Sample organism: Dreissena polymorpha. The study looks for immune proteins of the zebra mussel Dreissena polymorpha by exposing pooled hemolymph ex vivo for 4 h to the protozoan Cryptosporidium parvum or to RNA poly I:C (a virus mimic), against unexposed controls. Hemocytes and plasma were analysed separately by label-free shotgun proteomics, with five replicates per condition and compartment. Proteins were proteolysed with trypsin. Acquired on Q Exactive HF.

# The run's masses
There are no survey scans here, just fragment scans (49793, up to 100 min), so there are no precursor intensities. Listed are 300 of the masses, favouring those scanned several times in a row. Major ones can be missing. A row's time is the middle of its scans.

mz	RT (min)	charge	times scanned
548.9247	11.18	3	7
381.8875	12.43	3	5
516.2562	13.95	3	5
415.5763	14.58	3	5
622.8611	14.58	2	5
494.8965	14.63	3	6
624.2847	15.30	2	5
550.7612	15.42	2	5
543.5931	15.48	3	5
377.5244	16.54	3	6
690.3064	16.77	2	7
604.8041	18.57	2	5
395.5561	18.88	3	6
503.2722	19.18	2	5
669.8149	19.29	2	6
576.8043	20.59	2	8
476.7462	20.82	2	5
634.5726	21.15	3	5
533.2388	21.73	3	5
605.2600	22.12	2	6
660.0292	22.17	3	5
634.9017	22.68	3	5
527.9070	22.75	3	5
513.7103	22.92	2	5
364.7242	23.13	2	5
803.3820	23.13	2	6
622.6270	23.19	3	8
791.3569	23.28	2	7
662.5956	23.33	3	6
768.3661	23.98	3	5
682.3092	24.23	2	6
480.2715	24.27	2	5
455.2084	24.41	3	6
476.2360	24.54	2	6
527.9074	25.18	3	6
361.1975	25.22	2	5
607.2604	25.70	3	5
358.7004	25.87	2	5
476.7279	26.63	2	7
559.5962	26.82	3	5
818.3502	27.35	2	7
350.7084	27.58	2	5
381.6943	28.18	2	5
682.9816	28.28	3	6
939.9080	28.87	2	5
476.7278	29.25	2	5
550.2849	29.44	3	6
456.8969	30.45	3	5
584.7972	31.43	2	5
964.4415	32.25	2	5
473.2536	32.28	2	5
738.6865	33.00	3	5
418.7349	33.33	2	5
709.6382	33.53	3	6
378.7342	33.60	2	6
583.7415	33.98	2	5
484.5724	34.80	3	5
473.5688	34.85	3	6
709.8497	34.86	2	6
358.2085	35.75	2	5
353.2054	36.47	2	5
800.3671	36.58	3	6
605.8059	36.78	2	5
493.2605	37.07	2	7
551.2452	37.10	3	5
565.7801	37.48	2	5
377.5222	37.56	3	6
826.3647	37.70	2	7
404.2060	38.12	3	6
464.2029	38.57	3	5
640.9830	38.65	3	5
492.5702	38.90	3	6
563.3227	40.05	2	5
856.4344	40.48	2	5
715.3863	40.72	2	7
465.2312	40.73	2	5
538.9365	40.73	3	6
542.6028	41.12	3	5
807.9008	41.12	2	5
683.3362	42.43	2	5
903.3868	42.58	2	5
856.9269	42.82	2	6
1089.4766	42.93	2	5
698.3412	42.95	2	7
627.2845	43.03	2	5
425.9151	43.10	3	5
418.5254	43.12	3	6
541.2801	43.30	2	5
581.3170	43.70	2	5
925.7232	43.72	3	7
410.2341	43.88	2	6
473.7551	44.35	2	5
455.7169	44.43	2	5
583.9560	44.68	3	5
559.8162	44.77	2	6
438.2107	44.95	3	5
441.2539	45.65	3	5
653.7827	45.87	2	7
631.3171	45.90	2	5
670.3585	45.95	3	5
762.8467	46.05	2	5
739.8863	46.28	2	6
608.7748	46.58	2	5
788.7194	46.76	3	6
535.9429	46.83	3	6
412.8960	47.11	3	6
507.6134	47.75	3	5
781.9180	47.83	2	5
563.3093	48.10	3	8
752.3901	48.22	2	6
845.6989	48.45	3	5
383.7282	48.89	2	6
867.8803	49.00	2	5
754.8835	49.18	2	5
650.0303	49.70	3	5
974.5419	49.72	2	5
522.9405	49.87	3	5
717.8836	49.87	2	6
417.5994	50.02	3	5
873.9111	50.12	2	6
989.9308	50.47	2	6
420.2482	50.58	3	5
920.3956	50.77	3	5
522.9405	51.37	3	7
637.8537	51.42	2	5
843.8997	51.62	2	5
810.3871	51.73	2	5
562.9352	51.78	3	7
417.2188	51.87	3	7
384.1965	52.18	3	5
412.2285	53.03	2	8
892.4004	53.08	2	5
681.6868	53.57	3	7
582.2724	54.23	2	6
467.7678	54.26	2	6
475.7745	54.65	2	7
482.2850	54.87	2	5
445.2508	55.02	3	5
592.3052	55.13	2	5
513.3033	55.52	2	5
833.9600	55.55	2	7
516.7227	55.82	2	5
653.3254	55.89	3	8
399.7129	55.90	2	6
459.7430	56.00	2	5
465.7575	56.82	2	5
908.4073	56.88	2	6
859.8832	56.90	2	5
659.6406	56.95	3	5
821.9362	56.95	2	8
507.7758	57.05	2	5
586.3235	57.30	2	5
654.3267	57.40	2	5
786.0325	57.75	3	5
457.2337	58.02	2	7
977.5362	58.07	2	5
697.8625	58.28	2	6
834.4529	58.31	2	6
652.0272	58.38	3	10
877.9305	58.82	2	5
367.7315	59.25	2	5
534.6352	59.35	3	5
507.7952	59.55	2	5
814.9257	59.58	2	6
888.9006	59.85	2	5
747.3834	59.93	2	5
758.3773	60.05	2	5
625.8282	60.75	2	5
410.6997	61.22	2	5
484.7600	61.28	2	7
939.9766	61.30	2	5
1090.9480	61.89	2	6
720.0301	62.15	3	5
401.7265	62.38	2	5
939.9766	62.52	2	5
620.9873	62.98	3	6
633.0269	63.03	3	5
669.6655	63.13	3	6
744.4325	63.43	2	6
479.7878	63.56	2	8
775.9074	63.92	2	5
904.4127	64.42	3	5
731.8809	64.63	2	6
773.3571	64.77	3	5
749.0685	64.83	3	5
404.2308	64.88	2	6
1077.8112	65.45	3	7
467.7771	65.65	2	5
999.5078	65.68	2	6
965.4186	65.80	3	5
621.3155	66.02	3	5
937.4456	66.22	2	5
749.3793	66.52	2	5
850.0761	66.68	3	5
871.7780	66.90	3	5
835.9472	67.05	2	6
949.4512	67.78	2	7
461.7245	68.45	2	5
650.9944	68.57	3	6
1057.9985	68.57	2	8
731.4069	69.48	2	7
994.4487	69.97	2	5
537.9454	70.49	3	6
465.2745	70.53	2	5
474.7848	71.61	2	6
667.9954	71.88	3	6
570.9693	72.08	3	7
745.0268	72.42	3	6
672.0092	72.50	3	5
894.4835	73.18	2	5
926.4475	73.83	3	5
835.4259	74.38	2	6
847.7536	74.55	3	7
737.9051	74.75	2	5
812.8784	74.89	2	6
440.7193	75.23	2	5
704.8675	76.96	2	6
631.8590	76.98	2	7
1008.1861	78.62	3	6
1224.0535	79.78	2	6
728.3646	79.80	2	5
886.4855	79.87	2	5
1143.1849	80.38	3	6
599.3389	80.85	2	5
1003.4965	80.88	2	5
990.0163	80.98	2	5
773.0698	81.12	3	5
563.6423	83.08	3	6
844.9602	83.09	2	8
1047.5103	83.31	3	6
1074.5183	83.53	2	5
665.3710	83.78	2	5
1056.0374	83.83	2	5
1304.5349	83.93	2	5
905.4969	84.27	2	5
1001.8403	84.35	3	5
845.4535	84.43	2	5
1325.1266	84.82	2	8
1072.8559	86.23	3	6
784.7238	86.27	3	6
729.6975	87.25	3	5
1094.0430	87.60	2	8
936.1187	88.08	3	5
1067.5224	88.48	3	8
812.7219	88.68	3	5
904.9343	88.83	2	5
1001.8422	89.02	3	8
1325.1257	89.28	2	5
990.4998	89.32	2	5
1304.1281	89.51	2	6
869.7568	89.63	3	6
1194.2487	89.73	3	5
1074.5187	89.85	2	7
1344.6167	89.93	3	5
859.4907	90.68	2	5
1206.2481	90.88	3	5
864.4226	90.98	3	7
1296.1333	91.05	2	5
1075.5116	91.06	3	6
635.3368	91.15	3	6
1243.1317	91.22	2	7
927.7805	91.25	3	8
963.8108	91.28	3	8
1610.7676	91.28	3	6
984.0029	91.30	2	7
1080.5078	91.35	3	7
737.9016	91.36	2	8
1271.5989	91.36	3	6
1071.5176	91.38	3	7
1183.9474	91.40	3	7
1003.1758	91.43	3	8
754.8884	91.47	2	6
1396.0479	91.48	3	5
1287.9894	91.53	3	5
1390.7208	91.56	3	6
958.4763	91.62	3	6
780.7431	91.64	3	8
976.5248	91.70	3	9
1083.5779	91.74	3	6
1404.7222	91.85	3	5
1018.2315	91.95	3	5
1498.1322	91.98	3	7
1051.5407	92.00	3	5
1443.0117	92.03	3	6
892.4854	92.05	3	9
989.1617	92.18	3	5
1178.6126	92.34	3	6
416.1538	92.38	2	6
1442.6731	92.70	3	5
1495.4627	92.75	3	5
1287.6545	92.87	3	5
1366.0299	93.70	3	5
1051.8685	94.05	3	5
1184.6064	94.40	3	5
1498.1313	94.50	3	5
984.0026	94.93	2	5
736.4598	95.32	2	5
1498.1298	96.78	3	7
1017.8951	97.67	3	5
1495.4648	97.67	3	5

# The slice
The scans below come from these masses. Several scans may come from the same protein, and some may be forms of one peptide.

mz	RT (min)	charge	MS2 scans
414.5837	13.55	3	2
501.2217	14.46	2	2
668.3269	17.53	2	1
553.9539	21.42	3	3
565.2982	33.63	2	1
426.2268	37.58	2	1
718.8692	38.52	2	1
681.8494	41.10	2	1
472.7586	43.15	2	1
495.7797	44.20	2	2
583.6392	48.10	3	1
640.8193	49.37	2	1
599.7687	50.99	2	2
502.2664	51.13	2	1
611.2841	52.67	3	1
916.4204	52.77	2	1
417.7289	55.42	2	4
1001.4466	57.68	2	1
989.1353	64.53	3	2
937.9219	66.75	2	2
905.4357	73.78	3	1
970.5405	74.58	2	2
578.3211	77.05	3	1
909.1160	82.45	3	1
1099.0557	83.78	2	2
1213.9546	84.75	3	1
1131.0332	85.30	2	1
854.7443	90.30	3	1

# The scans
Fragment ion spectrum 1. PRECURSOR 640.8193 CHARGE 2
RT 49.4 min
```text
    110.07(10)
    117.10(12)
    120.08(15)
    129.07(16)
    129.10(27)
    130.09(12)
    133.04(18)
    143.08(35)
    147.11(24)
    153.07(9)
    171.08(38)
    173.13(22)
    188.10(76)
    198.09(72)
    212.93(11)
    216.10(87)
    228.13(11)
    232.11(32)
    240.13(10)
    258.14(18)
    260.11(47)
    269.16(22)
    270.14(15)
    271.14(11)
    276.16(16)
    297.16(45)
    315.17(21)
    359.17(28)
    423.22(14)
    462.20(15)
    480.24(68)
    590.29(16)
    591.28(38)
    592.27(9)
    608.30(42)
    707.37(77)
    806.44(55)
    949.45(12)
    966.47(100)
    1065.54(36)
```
Best match: NTVC[+57.0215]VVQGFEK
Posterior probability: 99%
Assignments: y1 +K (147.11), y2 +E (276.16), y3 +F (423.22), y4 +G (480.24), y5 +Q (608.30), y6 +V (707.37), y7 +V (806.44), y8 +C[+57.0215] (966.47), y9 +V (1065.54), b2 +NT (216.10), b3 +V (315.17), y1-H2O (129.10), y1-NH3 (130.09), y2-H2O (258.14), y5-H2O (590.29), y5-NH3 (591.28), y8-NH3 (949.45), b2-H2O (198.09), b3-H2O (297.16), a2 (188.10), internal VQ (228.13), internal VC[+57.0215]-CO (232.11), internal VC[+57.0215] (260.11), internal VC[+57.0215]V (359.17), internal QGFE (462.20), imm. F (120.08), imm. C(cam) (133.04)

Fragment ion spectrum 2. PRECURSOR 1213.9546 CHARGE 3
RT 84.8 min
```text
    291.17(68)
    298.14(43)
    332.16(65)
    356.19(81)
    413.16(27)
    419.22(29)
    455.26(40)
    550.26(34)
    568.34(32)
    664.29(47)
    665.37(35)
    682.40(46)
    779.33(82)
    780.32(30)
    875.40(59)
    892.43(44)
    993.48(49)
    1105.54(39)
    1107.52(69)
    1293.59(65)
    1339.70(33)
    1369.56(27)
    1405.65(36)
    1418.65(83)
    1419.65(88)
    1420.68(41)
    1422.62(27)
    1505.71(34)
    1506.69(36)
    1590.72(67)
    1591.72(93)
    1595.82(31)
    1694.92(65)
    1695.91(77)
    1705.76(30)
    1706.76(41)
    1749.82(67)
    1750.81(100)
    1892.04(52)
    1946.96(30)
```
Best match: TSQSQLTSVVHGILSGVPVPFSPTDTNAC[+57.0215]NGIVEK
Posterior probability: 60%
Next best: none of these 40%
Assignments: y10 (1105.54), y13 +PTD (1418.65), y14 +S (1505.71), y16 +PF (1749.82), y16^2 (875.40), b16 (1595.82), b17 +V (1694.92), y13 13C (1419.65), b17 13C (1695.91), y16 13C (1750.81)
Probable co-eluting peptide: IGGQIVNPDVMM[+15.9949]SDFSGGIDPAEWNTLDNMQSGK, 3+, precursor 1213.89. Ions: b4 (356.19), y4 (419.22), b6 (568.34), b7 (682.40), y7 (779.33), y8 (892.43), y10 (1107.52), y11 (1293.59), y15 (1705.76)

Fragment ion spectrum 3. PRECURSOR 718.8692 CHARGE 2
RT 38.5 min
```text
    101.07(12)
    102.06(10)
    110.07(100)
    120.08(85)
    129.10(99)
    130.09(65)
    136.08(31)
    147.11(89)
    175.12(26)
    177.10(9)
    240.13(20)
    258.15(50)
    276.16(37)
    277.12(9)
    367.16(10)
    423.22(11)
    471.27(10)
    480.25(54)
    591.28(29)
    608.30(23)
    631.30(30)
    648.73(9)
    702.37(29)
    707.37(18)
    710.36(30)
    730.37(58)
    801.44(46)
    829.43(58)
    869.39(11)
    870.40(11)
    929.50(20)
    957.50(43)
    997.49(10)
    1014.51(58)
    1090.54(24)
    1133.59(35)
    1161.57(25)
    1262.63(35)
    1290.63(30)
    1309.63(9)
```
Compared with scan 1, this peptide measures about 156.10 Da heavier. Shared peaks include that scan's y1, y2, y3, y4, y5 and y6. Moved by the same mass: that scan's b3 to 471.27 (b4 here).
Best match: RNTVC[+57.0215]VVQGFEK
Posterior probability: 99%
Assignments: y1 +K (147.11), y2 +E (276.16), y3 +F (423.22), y4 +G (480.25), y5 +Q (608.30), y6 +V (707.37), b4 (471.27), b5 +C[+57.0215] (631.30), b6 +V (730.37), b7 +V (829.43), b8 +Q (957.50), b9 +G (1014.51), b10 +F (1161.57), b11 +E (1290.63), y1-H2O (129.10), y1-NH3 (130.09), y2-H2O (258.15), y5-NH3 (591.28), y11-H2O (1262.63), b9-NH3 (997.49), a6 (702.37), a7 (801.44), a8 (929.50), a10 (1133.59), p-NH3^2 (710.36), internal FE (277.12), imm. Q (101.07), imm. E (102.06), imm. F (120.08)

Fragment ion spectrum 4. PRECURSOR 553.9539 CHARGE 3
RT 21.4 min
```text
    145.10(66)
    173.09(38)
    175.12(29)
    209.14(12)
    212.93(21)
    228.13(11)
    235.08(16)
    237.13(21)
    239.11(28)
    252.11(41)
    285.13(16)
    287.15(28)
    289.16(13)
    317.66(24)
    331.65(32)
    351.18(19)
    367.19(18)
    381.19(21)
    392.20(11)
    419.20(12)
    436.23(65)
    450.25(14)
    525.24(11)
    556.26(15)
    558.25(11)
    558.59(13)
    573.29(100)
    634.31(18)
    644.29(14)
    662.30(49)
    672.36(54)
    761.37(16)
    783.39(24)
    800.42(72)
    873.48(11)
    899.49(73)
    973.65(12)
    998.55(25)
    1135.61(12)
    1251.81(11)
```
Best match: no confident match

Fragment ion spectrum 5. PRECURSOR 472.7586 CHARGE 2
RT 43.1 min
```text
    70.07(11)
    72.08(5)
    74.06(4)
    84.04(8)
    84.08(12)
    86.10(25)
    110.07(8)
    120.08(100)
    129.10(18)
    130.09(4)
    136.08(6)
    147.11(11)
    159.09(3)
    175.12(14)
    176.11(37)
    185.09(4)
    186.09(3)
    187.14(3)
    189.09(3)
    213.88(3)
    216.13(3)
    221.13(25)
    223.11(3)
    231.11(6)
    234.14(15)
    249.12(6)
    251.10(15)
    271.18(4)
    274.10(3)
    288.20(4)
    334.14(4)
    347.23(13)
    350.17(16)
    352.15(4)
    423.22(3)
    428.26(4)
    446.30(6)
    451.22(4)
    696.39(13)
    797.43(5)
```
Best match: FTSYVISK
Posterior probability: 99%
Assignments: y1 +K (147.11), y2 +S (234.14), y3 +I (347.23), y4 +V (446.30), y6 +SY (696.39), y7 +T (797.43), b2 +FT (249.12), y1-H2O (129.10), y1-NH3 (130.09), y2-H2O (216.13), b2-H2O (231.11), a2 (221.13), internal TS (189.09), internal SY-CO (223.11), internal SY (251.10), internal TSY-H2O (334.14), internal SYV (350.17), internal TSY (352.15), internal TSYV (451.22), imm. V (72.08), imm. T (74.06), imm. K-NH3 (84.08), imm. L/I (86.10), imm. F (120.08), imm. Y (136.08)

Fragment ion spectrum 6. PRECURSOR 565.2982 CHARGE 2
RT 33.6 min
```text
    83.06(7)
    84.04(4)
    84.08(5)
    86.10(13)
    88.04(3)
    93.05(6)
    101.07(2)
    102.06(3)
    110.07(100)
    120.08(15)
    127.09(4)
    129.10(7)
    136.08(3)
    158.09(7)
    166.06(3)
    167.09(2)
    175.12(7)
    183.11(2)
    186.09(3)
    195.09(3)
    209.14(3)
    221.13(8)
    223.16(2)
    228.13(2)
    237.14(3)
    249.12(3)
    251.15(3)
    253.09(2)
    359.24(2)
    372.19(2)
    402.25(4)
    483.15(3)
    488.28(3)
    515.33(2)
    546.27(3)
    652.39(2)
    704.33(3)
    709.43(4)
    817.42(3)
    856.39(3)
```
Best match: NAEDIVVQNK
Posterior probability: 60%
Next best: none of these 40%
Assignments: y4 (488.28), b2 +NA (186.09), y1-H2O (129.10), y3-NH3 (372.19), a2 (158.09), imm. E-H2O (84.04), imm. K-NH3 (84.08), imm. L/I (86.10), imm. D (88.04), imm. Q (101.07), imm. E (102.06)

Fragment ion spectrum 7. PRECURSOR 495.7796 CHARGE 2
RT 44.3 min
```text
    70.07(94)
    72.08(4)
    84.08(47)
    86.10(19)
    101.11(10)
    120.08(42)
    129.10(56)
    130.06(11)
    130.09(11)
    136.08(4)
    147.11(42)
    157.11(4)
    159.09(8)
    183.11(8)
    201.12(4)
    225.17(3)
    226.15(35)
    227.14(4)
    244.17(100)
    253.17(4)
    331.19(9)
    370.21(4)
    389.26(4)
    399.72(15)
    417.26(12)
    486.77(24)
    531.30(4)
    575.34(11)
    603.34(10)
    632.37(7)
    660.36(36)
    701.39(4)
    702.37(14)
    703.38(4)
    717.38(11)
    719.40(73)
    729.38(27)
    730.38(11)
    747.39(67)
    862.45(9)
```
Best match: RLFWGSPK
Posterior probability: 99%
Assignments: y1 +K (147.11), y2 +P (244.17), y3 +S (331.19), b3 +RLF (417.26), b4 +W (603.34), b5 +G (660.36), b6 +S (747.39), y1-H2O (129.10), y1-NH3 (130.09), y2-H2O (226.15), y2-NH3 (227.14), y4-H2O (370.21), b2-NH3 (253.17), b6-H2O (729.38), b6-NH3 (730.38), a3 (389.26), a4 (575.34), a5 (632.37), a6 (719.40), p-H2O^2 (486.77), imm. P (70.07), imm. K-NH3 (84.08), imm. L/I (86.10), imm. K (101.11), imm. F (120.08), imm. W (159.09)

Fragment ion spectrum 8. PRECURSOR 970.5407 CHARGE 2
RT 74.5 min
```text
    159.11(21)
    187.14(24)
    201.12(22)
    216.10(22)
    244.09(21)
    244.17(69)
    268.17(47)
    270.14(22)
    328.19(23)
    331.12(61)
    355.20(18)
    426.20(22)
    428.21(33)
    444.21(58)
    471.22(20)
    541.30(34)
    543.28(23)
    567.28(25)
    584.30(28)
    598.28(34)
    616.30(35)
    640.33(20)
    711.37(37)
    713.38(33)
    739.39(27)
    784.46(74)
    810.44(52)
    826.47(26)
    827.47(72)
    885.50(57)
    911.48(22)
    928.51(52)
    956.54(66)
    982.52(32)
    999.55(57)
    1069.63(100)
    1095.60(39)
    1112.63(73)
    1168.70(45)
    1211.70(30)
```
Best match: not identified

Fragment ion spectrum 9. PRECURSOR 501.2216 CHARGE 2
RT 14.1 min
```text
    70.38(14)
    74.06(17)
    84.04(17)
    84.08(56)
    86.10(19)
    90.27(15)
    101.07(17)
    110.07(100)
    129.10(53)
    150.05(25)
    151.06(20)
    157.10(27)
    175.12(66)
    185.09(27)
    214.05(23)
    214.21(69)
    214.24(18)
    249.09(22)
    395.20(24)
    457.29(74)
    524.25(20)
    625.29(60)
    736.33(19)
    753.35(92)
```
Best match: TM[+15.9949]QTEGYR
Posterior probability: 99%
Assignments: y1 +R (175.12), y3 +GY (395.20), y4 +E (524.25), y5 +T (625.29), y6 +Q (753.35), b2 +TM[+15.9949] (249.09), y6-NH3 (736.33), b2-CH4SO (185.09), a1 (74.06), imm. E-H2O (84.04), imm. Q (101.07)

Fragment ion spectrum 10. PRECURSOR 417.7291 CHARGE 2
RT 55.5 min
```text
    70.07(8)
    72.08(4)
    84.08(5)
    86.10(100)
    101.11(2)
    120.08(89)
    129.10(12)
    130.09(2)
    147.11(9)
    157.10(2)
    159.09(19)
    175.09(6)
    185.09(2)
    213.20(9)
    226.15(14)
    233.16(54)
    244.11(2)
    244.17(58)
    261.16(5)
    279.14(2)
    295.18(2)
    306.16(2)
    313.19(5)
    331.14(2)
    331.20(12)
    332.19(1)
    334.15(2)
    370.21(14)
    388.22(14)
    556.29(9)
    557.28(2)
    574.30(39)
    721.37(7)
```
Against scan 7, the neutral mass is about 156.10 Da lighter. Shared peaks include scan 7's y1, y2 and y3. Moved by the same mass: that scan's b3 to 261.16 (b2 here).
Best match: LFWGSPK
Posterior probability: 99%
Assignments: y1 +K (147.11), y2 +P (244.17), y3 +S (331.20), y4 +G (388.22), y5 +W (574.30), y6 +F (721.37), b2 +LF (261.16), y1-H2O (129.10), y1-NH3 (130.09), y2-H2O (226.15), y3-H2O (313.19), y4-H2O (370.21), y5-H2O (556.29), y5-NH3 (557.28), y5-NH3^2 (279.14), a2 (233.16), internal SP-CO (157.10), internal SP (185.09), internal WG (244.11), internal FW-CO (306.16), internal FW (334.15), imm. P (70.07), imm. K-NH3 (84.08), imm. L/I (86.10), imm. K (101.11), imm. F (120.08), imm. W (159.09)

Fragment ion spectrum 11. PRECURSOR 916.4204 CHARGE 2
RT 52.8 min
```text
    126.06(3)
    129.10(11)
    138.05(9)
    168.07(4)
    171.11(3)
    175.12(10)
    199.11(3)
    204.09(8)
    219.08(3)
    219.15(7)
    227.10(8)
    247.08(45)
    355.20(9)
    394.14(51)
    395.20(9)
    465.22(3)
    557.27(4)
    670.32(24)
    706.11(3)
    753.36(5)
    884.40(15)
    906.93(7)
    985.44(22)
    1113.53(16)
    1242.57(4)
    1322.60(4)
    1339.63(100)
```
Compared with scan 9, this peptide measures about 830.40 Da heavier. Shared peaks include scan 9's y1, y3 and y6.
Best match: MDFVPEKTMQTEGYR
Posterior probability: 99%
Assignments: y1 +R (175.12), y3 +GY (395.20), y6 +QTE (753.36), y7 +M (884.40), y8 +T (985.44), y9 +K (1113.53), y9^2 (557.27), y10 +E (1242.57), y11 +P (1339.63), y11^2 (670.32), b2 +MD (247.08), b3 +F (394.14), y11-NH3 (1322.60), a2 (219.08), internal PE-CO (199.11), internal PE (227.10), internal PEK (355.20)

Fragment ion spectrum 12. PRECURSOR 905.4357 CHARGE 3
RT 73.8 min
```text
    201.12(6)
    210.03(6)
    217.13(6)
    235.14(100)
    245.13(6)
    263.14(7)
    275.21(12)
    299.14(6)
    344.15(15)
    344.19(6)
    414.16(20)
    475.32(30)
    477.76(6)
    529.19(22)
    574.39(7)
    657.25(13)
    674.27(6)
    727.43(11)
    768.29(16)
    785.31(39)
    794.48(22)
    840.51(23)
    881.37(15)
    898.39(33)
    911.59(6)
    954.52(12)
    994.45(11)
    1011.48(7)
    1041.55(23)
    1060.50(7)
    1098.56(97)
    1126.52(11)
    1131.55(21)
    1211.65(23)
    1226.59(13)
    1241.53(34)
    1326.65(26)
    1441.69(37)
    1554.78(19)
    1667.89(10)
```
Best match: YVPSNDDQQLLDN[+0.9840]IGSC[+57.0215]GYVSLKK
Posterior probability: 98%
Assignments: y2 +KK (275.21), y4 +SL (475.32), y5 +V (574.39), y7 +GY (794.48), y8 +C[+57.0215] (954.52), y8^2 (477.76), y9 +S (1041.55), y10 +G (1098.56), y11 +I (1211.65), y12 +N[+0.9840] (1326.65), y13 +D (1441.69), y14 +L (1554.78), y15 +L (1667.89), y22^2 (1226.59), b2 +YV (263.14), y18-NH3^2 (1011.48), b2-H2O (245.13), a2 (235.14), internal SL (201.12), internal PSN (299.14), internal LDN[+0.9840] (344.15), internal PSND (414.16), internal PSNDD (529.19), internal PSNDDQ (657.25)

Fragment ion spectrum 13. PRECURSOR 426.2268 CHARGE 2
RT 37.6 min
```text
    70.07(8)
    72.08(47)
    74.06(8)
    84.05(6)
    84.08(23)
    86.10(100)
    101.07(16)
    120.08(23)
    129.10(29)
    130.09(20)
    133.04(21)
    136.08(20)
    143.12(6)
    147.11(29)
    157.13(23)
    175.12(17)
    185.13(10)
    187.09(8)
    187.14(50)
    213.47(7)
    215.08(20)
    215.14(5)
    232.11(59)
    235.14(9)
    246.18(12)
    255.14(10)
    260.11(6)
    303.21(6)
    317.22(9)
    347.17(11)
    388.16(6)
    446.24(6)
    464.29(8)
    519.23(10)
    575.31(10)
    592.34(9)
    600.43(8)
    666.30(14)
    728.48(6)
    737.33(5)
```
Best match: C[+57.0215]VQFAVK
Posterior probability: 99%
Assignments: y1 +K (147.11), y2 +V (246.18), y3 +A (317.22), y4 +F (464.29), y5 +Q (592.34), b2 +C[+57.0215]V (260.11), b3 +Q (388.16), y1-H2O (129.10), y1-NH3 (130.09), y5-NH3 (575.31), a1 (133.04), a2 (232.11), internal QFA (347.17), internal VQFA (446.24), imm. V (72.08), imm. Q-NH3 (84.05), imm. K-NH3 (84.08), imm. Q (101.07), imm. F (120.08)

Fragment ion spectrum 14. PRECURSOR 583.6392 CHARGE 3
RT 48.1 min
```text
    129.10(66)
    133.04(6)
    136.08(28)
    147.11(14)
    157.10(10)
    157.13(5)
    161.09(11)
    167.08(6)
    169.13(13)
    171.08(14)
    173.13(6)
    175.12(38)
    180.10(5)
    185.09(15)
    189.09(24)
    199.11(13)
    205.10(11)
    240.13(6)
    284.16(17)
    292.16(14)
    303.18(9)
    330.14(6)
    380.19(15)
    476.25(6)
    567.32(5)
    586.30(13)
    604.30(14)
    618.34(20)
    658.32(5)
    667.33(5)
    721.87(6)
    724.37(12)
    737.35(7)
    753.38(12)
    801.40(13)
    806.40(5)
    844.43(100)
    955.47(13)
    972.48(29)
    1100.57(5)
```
Best match: TSLPSYKQPEMNVVR
Posterior probability: 99%
Assignments: y1 +R (175.12), y5 (618.34), y7 +PE (844.43), y8 +Q (972.48), y12^2 (724.37), b2 +TS (189.09), y8-NH3 (955.47), y11-NH3^2 (667.33), b2-H2O (171.08), b3-H2O (284.16), a2 (161.09), internal PS-CO (157.10), internal PS-H2O (167.08), internal PS (185.09), internal YK (292.16), internal PSYK (476.25), internal PSYKQ (604.30), imm. Y (136.08)

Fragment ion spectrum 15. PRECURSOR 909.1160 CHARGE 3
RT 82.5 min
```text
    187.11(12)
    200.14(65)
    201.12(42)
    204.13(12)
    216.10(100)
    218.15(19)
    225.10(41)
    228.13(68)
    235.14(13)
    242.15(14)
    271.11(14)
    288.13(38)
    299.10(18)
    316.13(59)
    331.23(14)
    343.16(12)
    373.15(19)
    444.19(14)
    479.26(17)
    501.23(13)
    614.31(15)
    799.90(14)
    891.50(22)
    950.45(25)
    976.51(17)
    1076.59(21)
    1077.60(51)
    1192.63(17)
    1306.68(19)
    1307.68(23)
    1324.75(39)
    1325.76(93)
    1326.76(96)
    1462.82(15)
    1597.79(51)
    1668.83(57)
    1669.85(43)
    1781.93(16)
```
Best match: WEGAASDVQLAGSFNDWGDKFLLAK
Posterior probability: 90%
Assignments: y2 +AK (218.15), y3 +L (331.23), y9 (1077.60), y10 +D (1192.63), y11 +N (1306.68), y14 +GSF (1597.79), y15 +A (1668.83), y16 +L (1781.93), b2 +WE (316.13), b3 +G (373.15), b4 +A (444.19), y2-H2O (200.14), y2-NH3 (201.12), a2 (288.13), internal LAG (242.15), internal DVQ (343.16), y11 13C (1307.68)

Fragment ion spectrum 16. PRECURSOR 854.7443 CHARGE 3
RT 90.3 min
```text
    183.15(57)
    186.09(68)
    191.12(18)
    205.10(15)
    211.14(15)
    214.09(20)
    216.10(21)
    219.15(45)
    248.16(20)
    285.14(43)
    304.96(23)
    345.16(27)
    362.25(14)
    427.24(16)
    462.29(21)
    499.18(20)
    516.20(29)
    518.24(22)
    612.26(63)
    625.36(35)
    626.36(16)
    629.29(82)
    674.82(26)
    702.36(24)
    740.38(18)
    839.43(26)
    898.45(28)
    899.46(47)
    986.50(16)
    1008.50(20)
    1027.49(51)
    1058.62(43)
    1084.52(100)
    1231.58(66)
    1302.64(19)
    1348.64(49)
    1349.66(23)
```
Best match: unassigned

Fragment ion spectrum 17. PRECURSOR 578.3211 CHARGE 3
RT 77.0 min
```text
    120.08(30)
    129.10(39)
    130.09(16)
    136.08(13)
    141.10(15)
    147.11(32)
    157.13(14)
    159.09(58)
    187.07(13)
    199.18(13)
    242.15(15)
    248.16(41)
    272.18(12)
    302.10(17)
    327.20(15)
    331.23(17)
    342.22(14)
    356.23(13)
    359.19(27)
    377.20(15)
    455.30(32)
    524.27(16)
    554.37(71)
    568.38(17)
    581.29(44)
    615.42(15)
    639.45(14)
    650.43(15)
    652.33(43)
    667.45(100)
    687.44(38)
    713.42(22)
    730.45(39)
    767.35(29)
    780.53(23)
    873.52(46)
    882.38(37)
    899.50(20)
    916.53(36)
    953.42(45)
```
Best match: KNVLVLLADDAGFETK
Posterior probability: 99%
Assignments: y1 +K (147.11), y2 +T (248.16), y3 +E (377.20), y4 +F (524.27), y5 +G (581.29), y6 +A (652.33), y7 +D (767.35), y8 +D (882.38), y9 +A (953.42), b3 +KNV (342.22), b4 +L (455.30), b5 +V (554.37), b6 +L (667.45), b7 +L (780.53), y1-H2O (129.10), y1-NH3 (130.09), y3-H2O (359.19), b6-NH3 (650.43), a6 (639.45), internal AD (187.07), internal ADD (302.10), internal NVL (327.20), imm. F (120.08)

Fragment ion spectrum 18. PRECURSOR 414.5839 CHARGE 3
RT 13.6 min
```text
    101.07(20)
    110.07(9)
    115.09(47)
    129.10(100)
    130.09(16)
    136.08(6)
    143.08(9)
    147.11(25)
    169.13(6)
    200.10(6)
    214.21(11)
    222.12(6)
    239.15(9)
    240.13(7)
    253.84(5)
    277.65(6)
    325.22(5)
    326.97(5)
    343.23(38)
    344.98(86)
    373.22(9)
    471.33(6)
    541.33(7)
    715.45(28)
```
Best match: AAQQKPFKPVK
Posterior probability: 95%
Assignments: y1 +K (147.11), y3 +PV (343.23), y4 +K (471.33), y6 +PF (715.45), b2 +AA (143.08), y1-H2O (129.10), y1-NH3 (130.09), y3-H2O (325.22), a2 (115.09), internal KPF (373.22), imm. Q (101.07)

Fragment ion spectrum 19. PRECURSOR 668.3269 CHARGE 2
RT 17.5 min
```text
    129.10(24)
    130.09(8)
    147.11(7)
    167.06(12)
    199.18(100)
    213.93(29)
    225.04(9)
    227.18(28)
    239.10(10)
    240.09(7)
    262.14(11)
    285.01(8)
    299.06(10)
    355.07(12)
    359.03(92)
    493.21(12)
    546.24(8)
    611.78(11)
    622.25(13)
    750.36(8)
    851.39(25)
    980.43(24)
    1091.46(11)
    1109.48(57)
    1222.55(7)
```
Best match: IIEETKEC[+57.0215]ADK
Posterior probability: 99%
Assignments: y1 +K (147.11), y2 +D (262.14), y4 +C[+57.0215]A (493.21), y5 +E (622.25), y6 +K (750.36), y7 +T (851.39), y8 +E (980.43), y9 +E (1109.48), y10 +I (1222.55), y10^2 (611.78), b2 +II (227.18), y1-H2O (129.10), y1-NH3 (130.09), y9-H2O (1091.46), y9-H2O^2 (546.24), a2 (199.18)

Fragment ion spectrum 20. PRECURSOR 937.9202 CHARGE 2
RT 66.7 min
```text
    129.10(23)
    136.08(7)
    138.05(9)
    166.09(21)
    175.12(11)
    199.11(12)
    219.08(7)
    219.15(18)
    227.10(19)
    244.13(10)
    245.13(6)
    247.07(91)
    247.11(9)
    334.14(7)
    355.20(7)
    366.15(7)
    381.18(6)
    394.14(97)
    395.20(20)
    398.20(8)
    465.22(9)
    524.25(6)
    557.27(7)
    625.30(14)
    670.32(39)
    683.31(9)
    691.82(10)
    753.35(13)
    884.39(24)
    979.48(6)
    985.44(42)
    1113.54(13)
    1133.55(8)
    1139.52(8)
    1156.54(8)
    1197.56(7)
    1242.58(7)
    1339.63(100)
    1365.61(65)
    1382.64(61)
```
Best match: unknown

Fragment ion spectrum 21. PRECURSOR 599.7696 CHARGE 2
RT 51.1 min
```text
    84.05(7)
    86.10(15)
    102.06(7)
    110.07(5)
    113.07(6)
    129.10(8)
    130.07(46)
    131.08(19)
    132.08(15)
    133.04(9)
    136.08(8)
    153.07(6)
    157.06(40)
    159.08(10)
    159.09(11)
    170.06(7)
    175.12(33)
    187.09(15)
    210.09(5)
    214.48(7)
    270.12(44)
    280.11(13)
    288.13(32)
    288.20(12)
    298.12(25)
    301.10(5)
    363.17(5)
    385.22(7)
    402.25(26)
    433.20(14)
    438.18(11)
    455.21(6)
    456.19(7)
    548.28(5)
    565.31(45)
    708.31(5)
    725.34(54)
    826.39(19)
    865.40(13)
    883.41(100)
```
Best match: EWGTC[+57.0215]YNIR
Posterior probability: 99%
Assignments: y1 +R (175.12), y2 +I (288.20), y3 +N (402.25), y4 +Y (565.31), y5 +C[+57.0215] (725.34), y5^2 (363.17), y6 +T (826.39), y7 +G (883.41), y3-NH3 (385.22), y4-NH3 (548.28), y5-NH3 (708.31), y7-H2O (865.40), y7-H2O^2 (433.20), b2-H2O (298.12), b4-H2O (456.19), a1 (102.06), a2 (288.13), internal GT-CO (131.08), internal GT (159.08), imm. E-H2O (84.05), imm. L/I (86.10), imm. C(cam) (133.04), imm. Y (136.08), imm. W (159.09)

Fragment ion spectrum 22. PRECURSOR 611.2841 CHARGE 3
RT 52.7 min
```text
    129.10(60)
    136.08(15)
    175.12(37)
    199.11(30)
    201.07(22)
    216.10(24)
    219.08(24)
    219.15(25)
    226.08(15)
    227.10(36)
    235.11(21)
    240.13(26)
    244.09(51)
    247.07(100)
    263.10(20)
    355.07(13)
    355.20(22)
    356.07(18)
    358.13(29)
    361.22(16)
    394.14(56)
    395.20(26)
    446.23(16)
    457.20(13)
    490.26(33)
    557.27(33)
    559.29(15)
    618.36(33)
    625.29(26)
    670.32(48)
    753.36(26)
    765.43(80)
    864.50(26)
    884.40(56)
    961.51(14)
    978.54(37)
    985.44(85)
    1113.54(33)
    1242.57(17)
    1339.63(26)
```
Same neutral mass as scan 11, at another charge and at about the same time. Shared peaks include scan 11's y6, y7, y8, y9, y9^2, y10, y11 and y11^2.
Best match: MDFVPEKTMQTEGYR
Posterior probability: 99%
Assignments: y1 +R (175.12), y3 +GY (395.20), y5 +TE (625.29), y6 +Q (753.36), y7 +M (884.40), y8 +T (985.44), y9 +K (1113.54), y9^2 (557.27), y10 +E (1242.57), y11 +P (1339.63), y11^2 (670.32), b2 +MD (247.07), b3 +F (394.14), a2 (219.08), internal PE-CO (199.11), internal PE (227.10), internal DF-CO (235.11), internal DF (263.10), internal PEK (355.20), imm. Y (136.08)

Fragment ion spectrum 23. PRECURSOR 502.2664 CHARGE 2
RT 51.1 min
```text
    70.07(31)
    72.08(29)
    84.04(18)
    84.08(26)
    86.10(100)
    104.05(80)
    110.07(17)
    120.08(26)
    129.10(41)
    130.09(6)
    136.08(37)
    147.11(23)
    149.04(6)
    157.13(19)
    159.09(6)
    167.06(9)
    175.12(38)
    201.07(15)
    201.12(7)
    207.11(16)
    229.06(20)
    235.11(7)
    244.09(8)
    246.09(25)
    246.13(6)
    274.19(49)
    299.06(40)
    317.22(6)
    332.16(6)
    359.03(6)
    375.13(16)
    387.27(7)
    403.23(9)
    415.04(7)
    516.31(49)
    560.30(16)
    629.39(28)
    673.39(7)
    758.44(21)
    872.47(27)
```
Best match: MNEILEVR
Posterior probability: 99%
Assignments: y1 +R (175.12), y2 +V (274.19), y3 +E (403.23), y4 +L (516.31), y5 +I (629.39), y6 +E (758.44), y7 +N (872.47), b2 +MN (246.09), b3 +E (375.13), b2-NH3 (229.06), internal NE (244.09), imm. V (72.08), imm. E-H2O (84.04), imm. L/I (86.10), imm. M (104.05)

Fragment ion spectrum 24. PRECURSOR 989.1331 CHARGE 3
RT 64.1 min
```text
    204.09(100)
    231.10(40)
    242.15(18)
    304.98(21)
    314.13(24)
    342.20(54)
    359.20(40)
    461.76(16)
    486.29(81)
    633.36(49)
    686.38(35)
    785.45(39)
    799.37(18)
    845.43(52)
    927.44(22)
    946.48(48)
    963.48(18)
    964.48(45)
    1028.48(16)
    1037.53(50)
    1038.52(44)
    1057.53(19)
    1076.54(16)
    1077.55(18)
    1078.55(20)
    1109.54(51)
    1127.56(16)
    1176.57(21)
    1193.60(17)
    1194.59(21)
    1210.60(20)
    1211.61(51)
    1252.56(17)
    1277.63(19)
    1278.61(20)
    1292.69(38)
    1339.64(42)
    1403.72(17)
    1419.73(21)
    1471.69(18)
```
Best match: PSEKEEVQTVTETTETTETPDFPEIK
Posterior probability: 90%
Assignments: y4 (486.29), y5 +F (633.36), y7 +PD (845.43), y8 +T (946.48), y10 +TE (1176.57), y11 +T (1277.63), b3 +PSE (314.13), b7 (799.37), b8 +Q (927.44), b9 +T (1028.48), b10 +V (1127.56), b10-H2O (1109.54), b11-H2O (1210.60), b12-H2O (1339.64)

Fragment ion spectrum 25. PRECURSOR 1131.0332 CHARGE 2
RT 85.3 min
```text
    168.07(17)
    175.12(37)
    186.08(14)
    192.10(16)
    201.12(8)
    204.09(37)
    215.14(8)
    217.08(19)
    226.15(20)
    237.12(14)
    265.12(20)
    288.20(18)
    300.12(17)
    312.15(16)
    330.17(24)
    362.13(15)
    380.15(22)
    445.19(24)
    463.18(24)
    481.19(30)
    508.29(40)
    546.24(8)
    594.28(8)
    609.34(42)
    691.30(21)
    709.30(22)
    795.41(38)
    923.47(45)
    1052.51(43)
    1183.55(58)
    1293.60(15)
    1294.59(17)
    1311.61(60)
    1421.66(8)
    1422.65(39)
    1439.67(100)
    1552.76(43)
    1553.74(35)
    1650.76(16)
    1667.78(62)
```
Best match: YTDTLDIQQMEQWTGYLR
Posterior probability: 99%
Assignments: y1 +R (175.12), y2 +L (288.20), y4 +GY (508.29), y5 +T (609.34), y6 +W (795.41), y7 +Q (923.47), y8 +E (1052.51), y9 +M (1183.55), y10 +Q (1311.61), y11 +Q (1439.67), y12 +I (1552.76), y13 +D (1667.78), b2 +YT (265.12), b3 +D (380.15), b4 +T (481.19), b5 +L (594.28), b6 +D (709.30), y10-H2O (1293.60), y10-NH3 (1294.59), y11-H2O (1421.66), y11-NH3 (1422.65), y13-NH3 (1650.76), b3-H2O (362.13), b4-H2O (463.18), b6-H2O (691.30), a2 (237.12), internal TL (215.14), internal TD (217.08), internal DTL-H2O (312.15), internal DTL (330.17), internal DTLD (445.19)

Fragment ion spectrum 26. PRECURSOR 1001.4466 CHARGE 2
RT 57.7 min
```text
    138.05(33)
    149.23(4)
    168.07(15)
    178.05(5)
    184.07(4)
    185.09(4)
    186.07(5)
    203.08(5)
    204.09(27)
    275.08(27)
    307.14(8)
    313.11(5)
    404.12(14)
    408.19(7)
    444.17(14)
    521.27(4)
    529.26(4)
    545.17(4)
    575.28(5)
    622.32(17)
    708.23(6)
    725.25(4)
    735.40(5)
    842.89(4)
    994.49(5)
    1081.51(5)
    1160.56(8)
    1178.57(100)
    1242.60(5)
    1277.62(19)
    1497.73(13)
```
Best match: NC[+57.0215]ETGYVPSSGDITLTC[+57.0215]K
Posterior probability: 99%
Assignments: y2 +C[+57.0215]K (307.14), y3 +T (408.19), y4 +L (521.27), y5 +T (622.32), y6 +I (735.40), y9 +SGD (994.49), y10 +S (1081.51), y11 +P (1178.57), y12 +V (1277.62), y14 +GY (1497.73), b2 +NC[+57.0215] (275.08), b3 +E (404.12), b6 +TGY (725.25), y11-H2O (1160.56), b5-NH3 (545.17), b6-NH3 (708.23), internal PS (185.09), internal PSSGD (444.17)

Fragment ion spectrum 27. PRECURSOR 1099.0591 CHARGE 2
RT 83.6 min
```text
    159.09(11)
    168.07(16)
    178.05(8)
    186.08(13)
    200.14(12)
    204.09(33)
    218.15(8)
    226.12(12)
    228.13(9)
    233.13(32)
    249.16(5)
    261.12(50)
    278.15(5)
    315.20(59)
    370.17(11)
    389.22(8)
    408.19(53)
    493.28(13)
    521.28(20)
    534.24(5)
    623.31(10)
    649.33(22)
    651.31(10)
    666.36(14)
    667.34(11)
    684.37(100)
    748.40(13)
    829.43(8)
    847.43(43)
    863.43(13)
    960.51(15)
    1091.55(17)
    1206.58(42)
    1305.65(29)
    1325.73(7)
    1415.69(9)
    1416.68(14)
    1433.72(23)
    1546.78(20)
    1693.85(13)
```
Best match: SGVPYFLQVDMLYPNGTPAK
Posterior probability: 99%
Assignments: y2 +AK (218.15), y3 +P (315.20), y7 (684.37), y8 +Y (847.43), y9 +L (960.51), y10 +M (1091.55), y11 +D (1206.58), y12 +V (1305.65), y13 +Q (1433.72), y14 +L (1546.78), y15 +F (1693.85), b6 (651.31), y2-H2O (200.14), y7-H2O (666.36), y7-NH3 (667.34), y8-H2O (829.43), y13-H2O (1415.69), y13-NH3 (1416.68), b3-H2O (226.12), internal QV (228.13), internal PY-CO (233.13), internal PY (261.12), internal PNGT (370.17), internal FLQ (389.22), internal PYF (408.19), internal PYFLQ (649.33), internal PYFLQV (748.40)

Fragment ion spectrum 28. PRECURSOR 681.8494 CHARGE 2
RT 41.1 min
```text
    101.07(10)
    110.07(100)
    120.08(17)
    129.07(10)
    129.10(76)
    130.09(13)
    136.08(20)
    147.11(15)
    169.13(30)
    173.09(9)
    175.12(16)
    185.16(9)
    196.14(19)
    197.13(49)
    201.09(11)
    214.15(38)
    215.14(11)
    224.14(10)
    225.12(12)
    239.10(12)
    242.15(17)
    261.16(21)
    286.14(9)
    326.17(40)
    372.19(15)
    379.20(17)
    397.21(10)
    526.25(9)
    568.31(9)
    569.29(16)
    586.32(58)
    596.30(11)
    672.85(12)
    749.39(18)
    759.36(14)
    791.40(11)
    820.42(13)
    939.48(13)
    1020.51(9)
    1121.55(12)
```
Best match: QLTAEAYPVENK
Posterior probability: 99%
Assignments: y1 +K (147.11), y2 +N (261.16), y5 +PVE (586.32), y6 +Y (749.39), y7 +A (820.42), y9 +AE (1020.51), y10 +T (1121.55), b2 +QL (242.15), y1-H2O (129.10), y1-NH3 (130.09), y3-H2O (372.19), y5-H2O (568.31), y5-NH3 (569.29), b2-H2O (224.14), b2-NH3 (225.12), b3-NH3 (326.17), b4-NH3 (397.21), b5-NH3 (526.25), b6-H2O (596.30), b7-H2O (759.36), a1 (101.07), a2 (214.15), p-H2O^2 (672.85), internal PV-CO (169.13), internal TA (173.09), internal PV (197.13), internal AE (201.09), internal LT (215.14), imm. Y (136.08)

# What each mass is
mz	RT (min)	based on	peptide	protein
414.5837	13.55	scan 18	AAQQKPFKPVK	phenylalanine--tRNA ligase (A0A9D4IIQ1)
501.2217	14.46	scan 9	TM[+15.9949]QTEGYR	Uncharacterized protein (A0A9D4LS11)
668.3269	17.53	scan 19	IIEETKEC[+57.0215]ADK	ABC transmembrane type-1 domain-containing protein (A0A9D4NKT4)
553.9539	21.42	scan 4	unknown	-
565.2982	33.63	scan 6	NAEDIVVQNK (uncertain)	5'-AMP-activated protein kinase subunit beta-1 (A0A9D4L4X5), if the peptide is right
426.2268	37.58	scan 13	C[+57.0215]VQFAVK	ABC transmembrane type-1 domain-containing protein (A0A9D4NKT4)
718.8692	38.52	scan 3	RNTVC[+57.0215]VVQGFEK	Uncharacterized protein (A0A9D4NGC9)
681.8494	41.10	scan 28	QLTAEAYPVENK	Tyrosine--tRNA ligase (A0A9D4HS36)
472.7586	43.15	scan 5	FTSYVISK	phenylalanine--tRNA ligase (A0A9D4IIQ1)
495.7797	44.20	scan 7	RLFWGSPK	Uncharacterized protein (A0A9D4LS11)
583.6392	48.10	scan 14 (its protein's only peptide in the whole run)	TSLPSYKQPEMNVVR	PX domain-containing protein (A0A9D4R636) (rests on one peptide)
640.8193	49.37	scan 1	NTVC[+57.0215]VVQGFEK	Uncharacterized protein (A0A9D4NGC9)
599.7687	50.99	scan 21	EWGTC[+57.0215]YNIR	Uncharacterized protein (A0A9D4GMZ3)
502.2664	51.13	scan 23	MNEILEVR	ABC transmembrane type-1 domain-containing protein (A0A9D4NKT4)
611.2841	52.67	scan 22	MDFVPEKTMQTEGYR	Uncharacterized protein (A0A9D4LS11)
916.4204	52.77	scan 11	MDFVPEKTMQTEGYR	Uncharacterized protein (A0A9D4LS11)
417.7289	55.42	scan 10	LFWGSPK	Uncharacterized protein (A0A9D4LS11)
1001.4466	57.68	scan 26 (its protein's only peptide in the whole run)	NC[+57.0215]ETGYVPSSGDITLTC[+57.0215]K	Sushi domain-containing protein (A0A9D4GQV9) (rests on one peptide)
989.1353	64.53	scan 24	PSEKEEVQTVTETTETTETPDFPEIK	Uncharacterized protein (A0A9D4N345)
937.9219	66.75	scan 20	unknown	-
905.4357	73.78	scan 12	YVPSNDDQQLLDN[+0.9840]IGSC[+57.0215]GYVSLKK	ABC transmembrane type-1 domain-containing protein (A0A9D4NKT4)
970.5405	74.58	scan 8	unknown	-
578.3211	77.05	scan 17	KNVLVLLADDAGFETK	Sulfatase N-terminal domain-containing protein (A0A9D4RDG2)
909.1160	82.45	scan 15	WEGAASDVQLAGSFNDWGDKFLLAK	5'-AMP-activated protein kinase subunit beta-1 (A0A9D4L4X5)
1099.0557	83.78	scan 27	SGVPYFLQVDMLYPNGTPAK	ABC transmembrane type-1 domain-containing protein (A0A9D4NKT4)
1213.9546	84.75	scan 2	TSQSQLTSVVHGILSGVPVPFSPTDTNAC[+57.0215]NGIVEK (uncertain)	MD-2-related lipid-recognition domain-containing protein (A0A9D4QY75), if the peptide is right
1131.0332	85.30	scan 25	YTDTLDIQQMEQWTGYLR	ABC transmembrane type-1 domain-containing protein (A0A9D4NKT4)
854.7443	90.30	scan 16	unknown	-

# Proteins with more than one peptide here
- Scans 1 and 3: 2 peptides of Uncharacterized protein (DPMN_016832, A0A9D4NGC9). These scans cover residues 352-363 of its 605 residues.
- Scans 5 and 18: 2 peptides of phenylalanine--tRNA ligase (DPMN_177105, A0A9D4IIQ1). These scans cover residues 2-9 and 171-181 of its 329 residues.
- Scans 7, 9, 10, 11 and 22: 4 peptides of Uncharacterized protein (DPMN_026955, A0A9D4LS11). These scans cover residues 1-15 and 20-27 of its 84 residues.
- Scans 12, 13, 19, 23, 25 and 27: 6 peptides of ABC transmembrane type-1 domain-containing protein (DPMN_022706, A0A9D4NKT4). These scans cover residues 76-95, 352-362, 382-405, 666-683, 933-940 and 1059-1065 of its 1374 residues.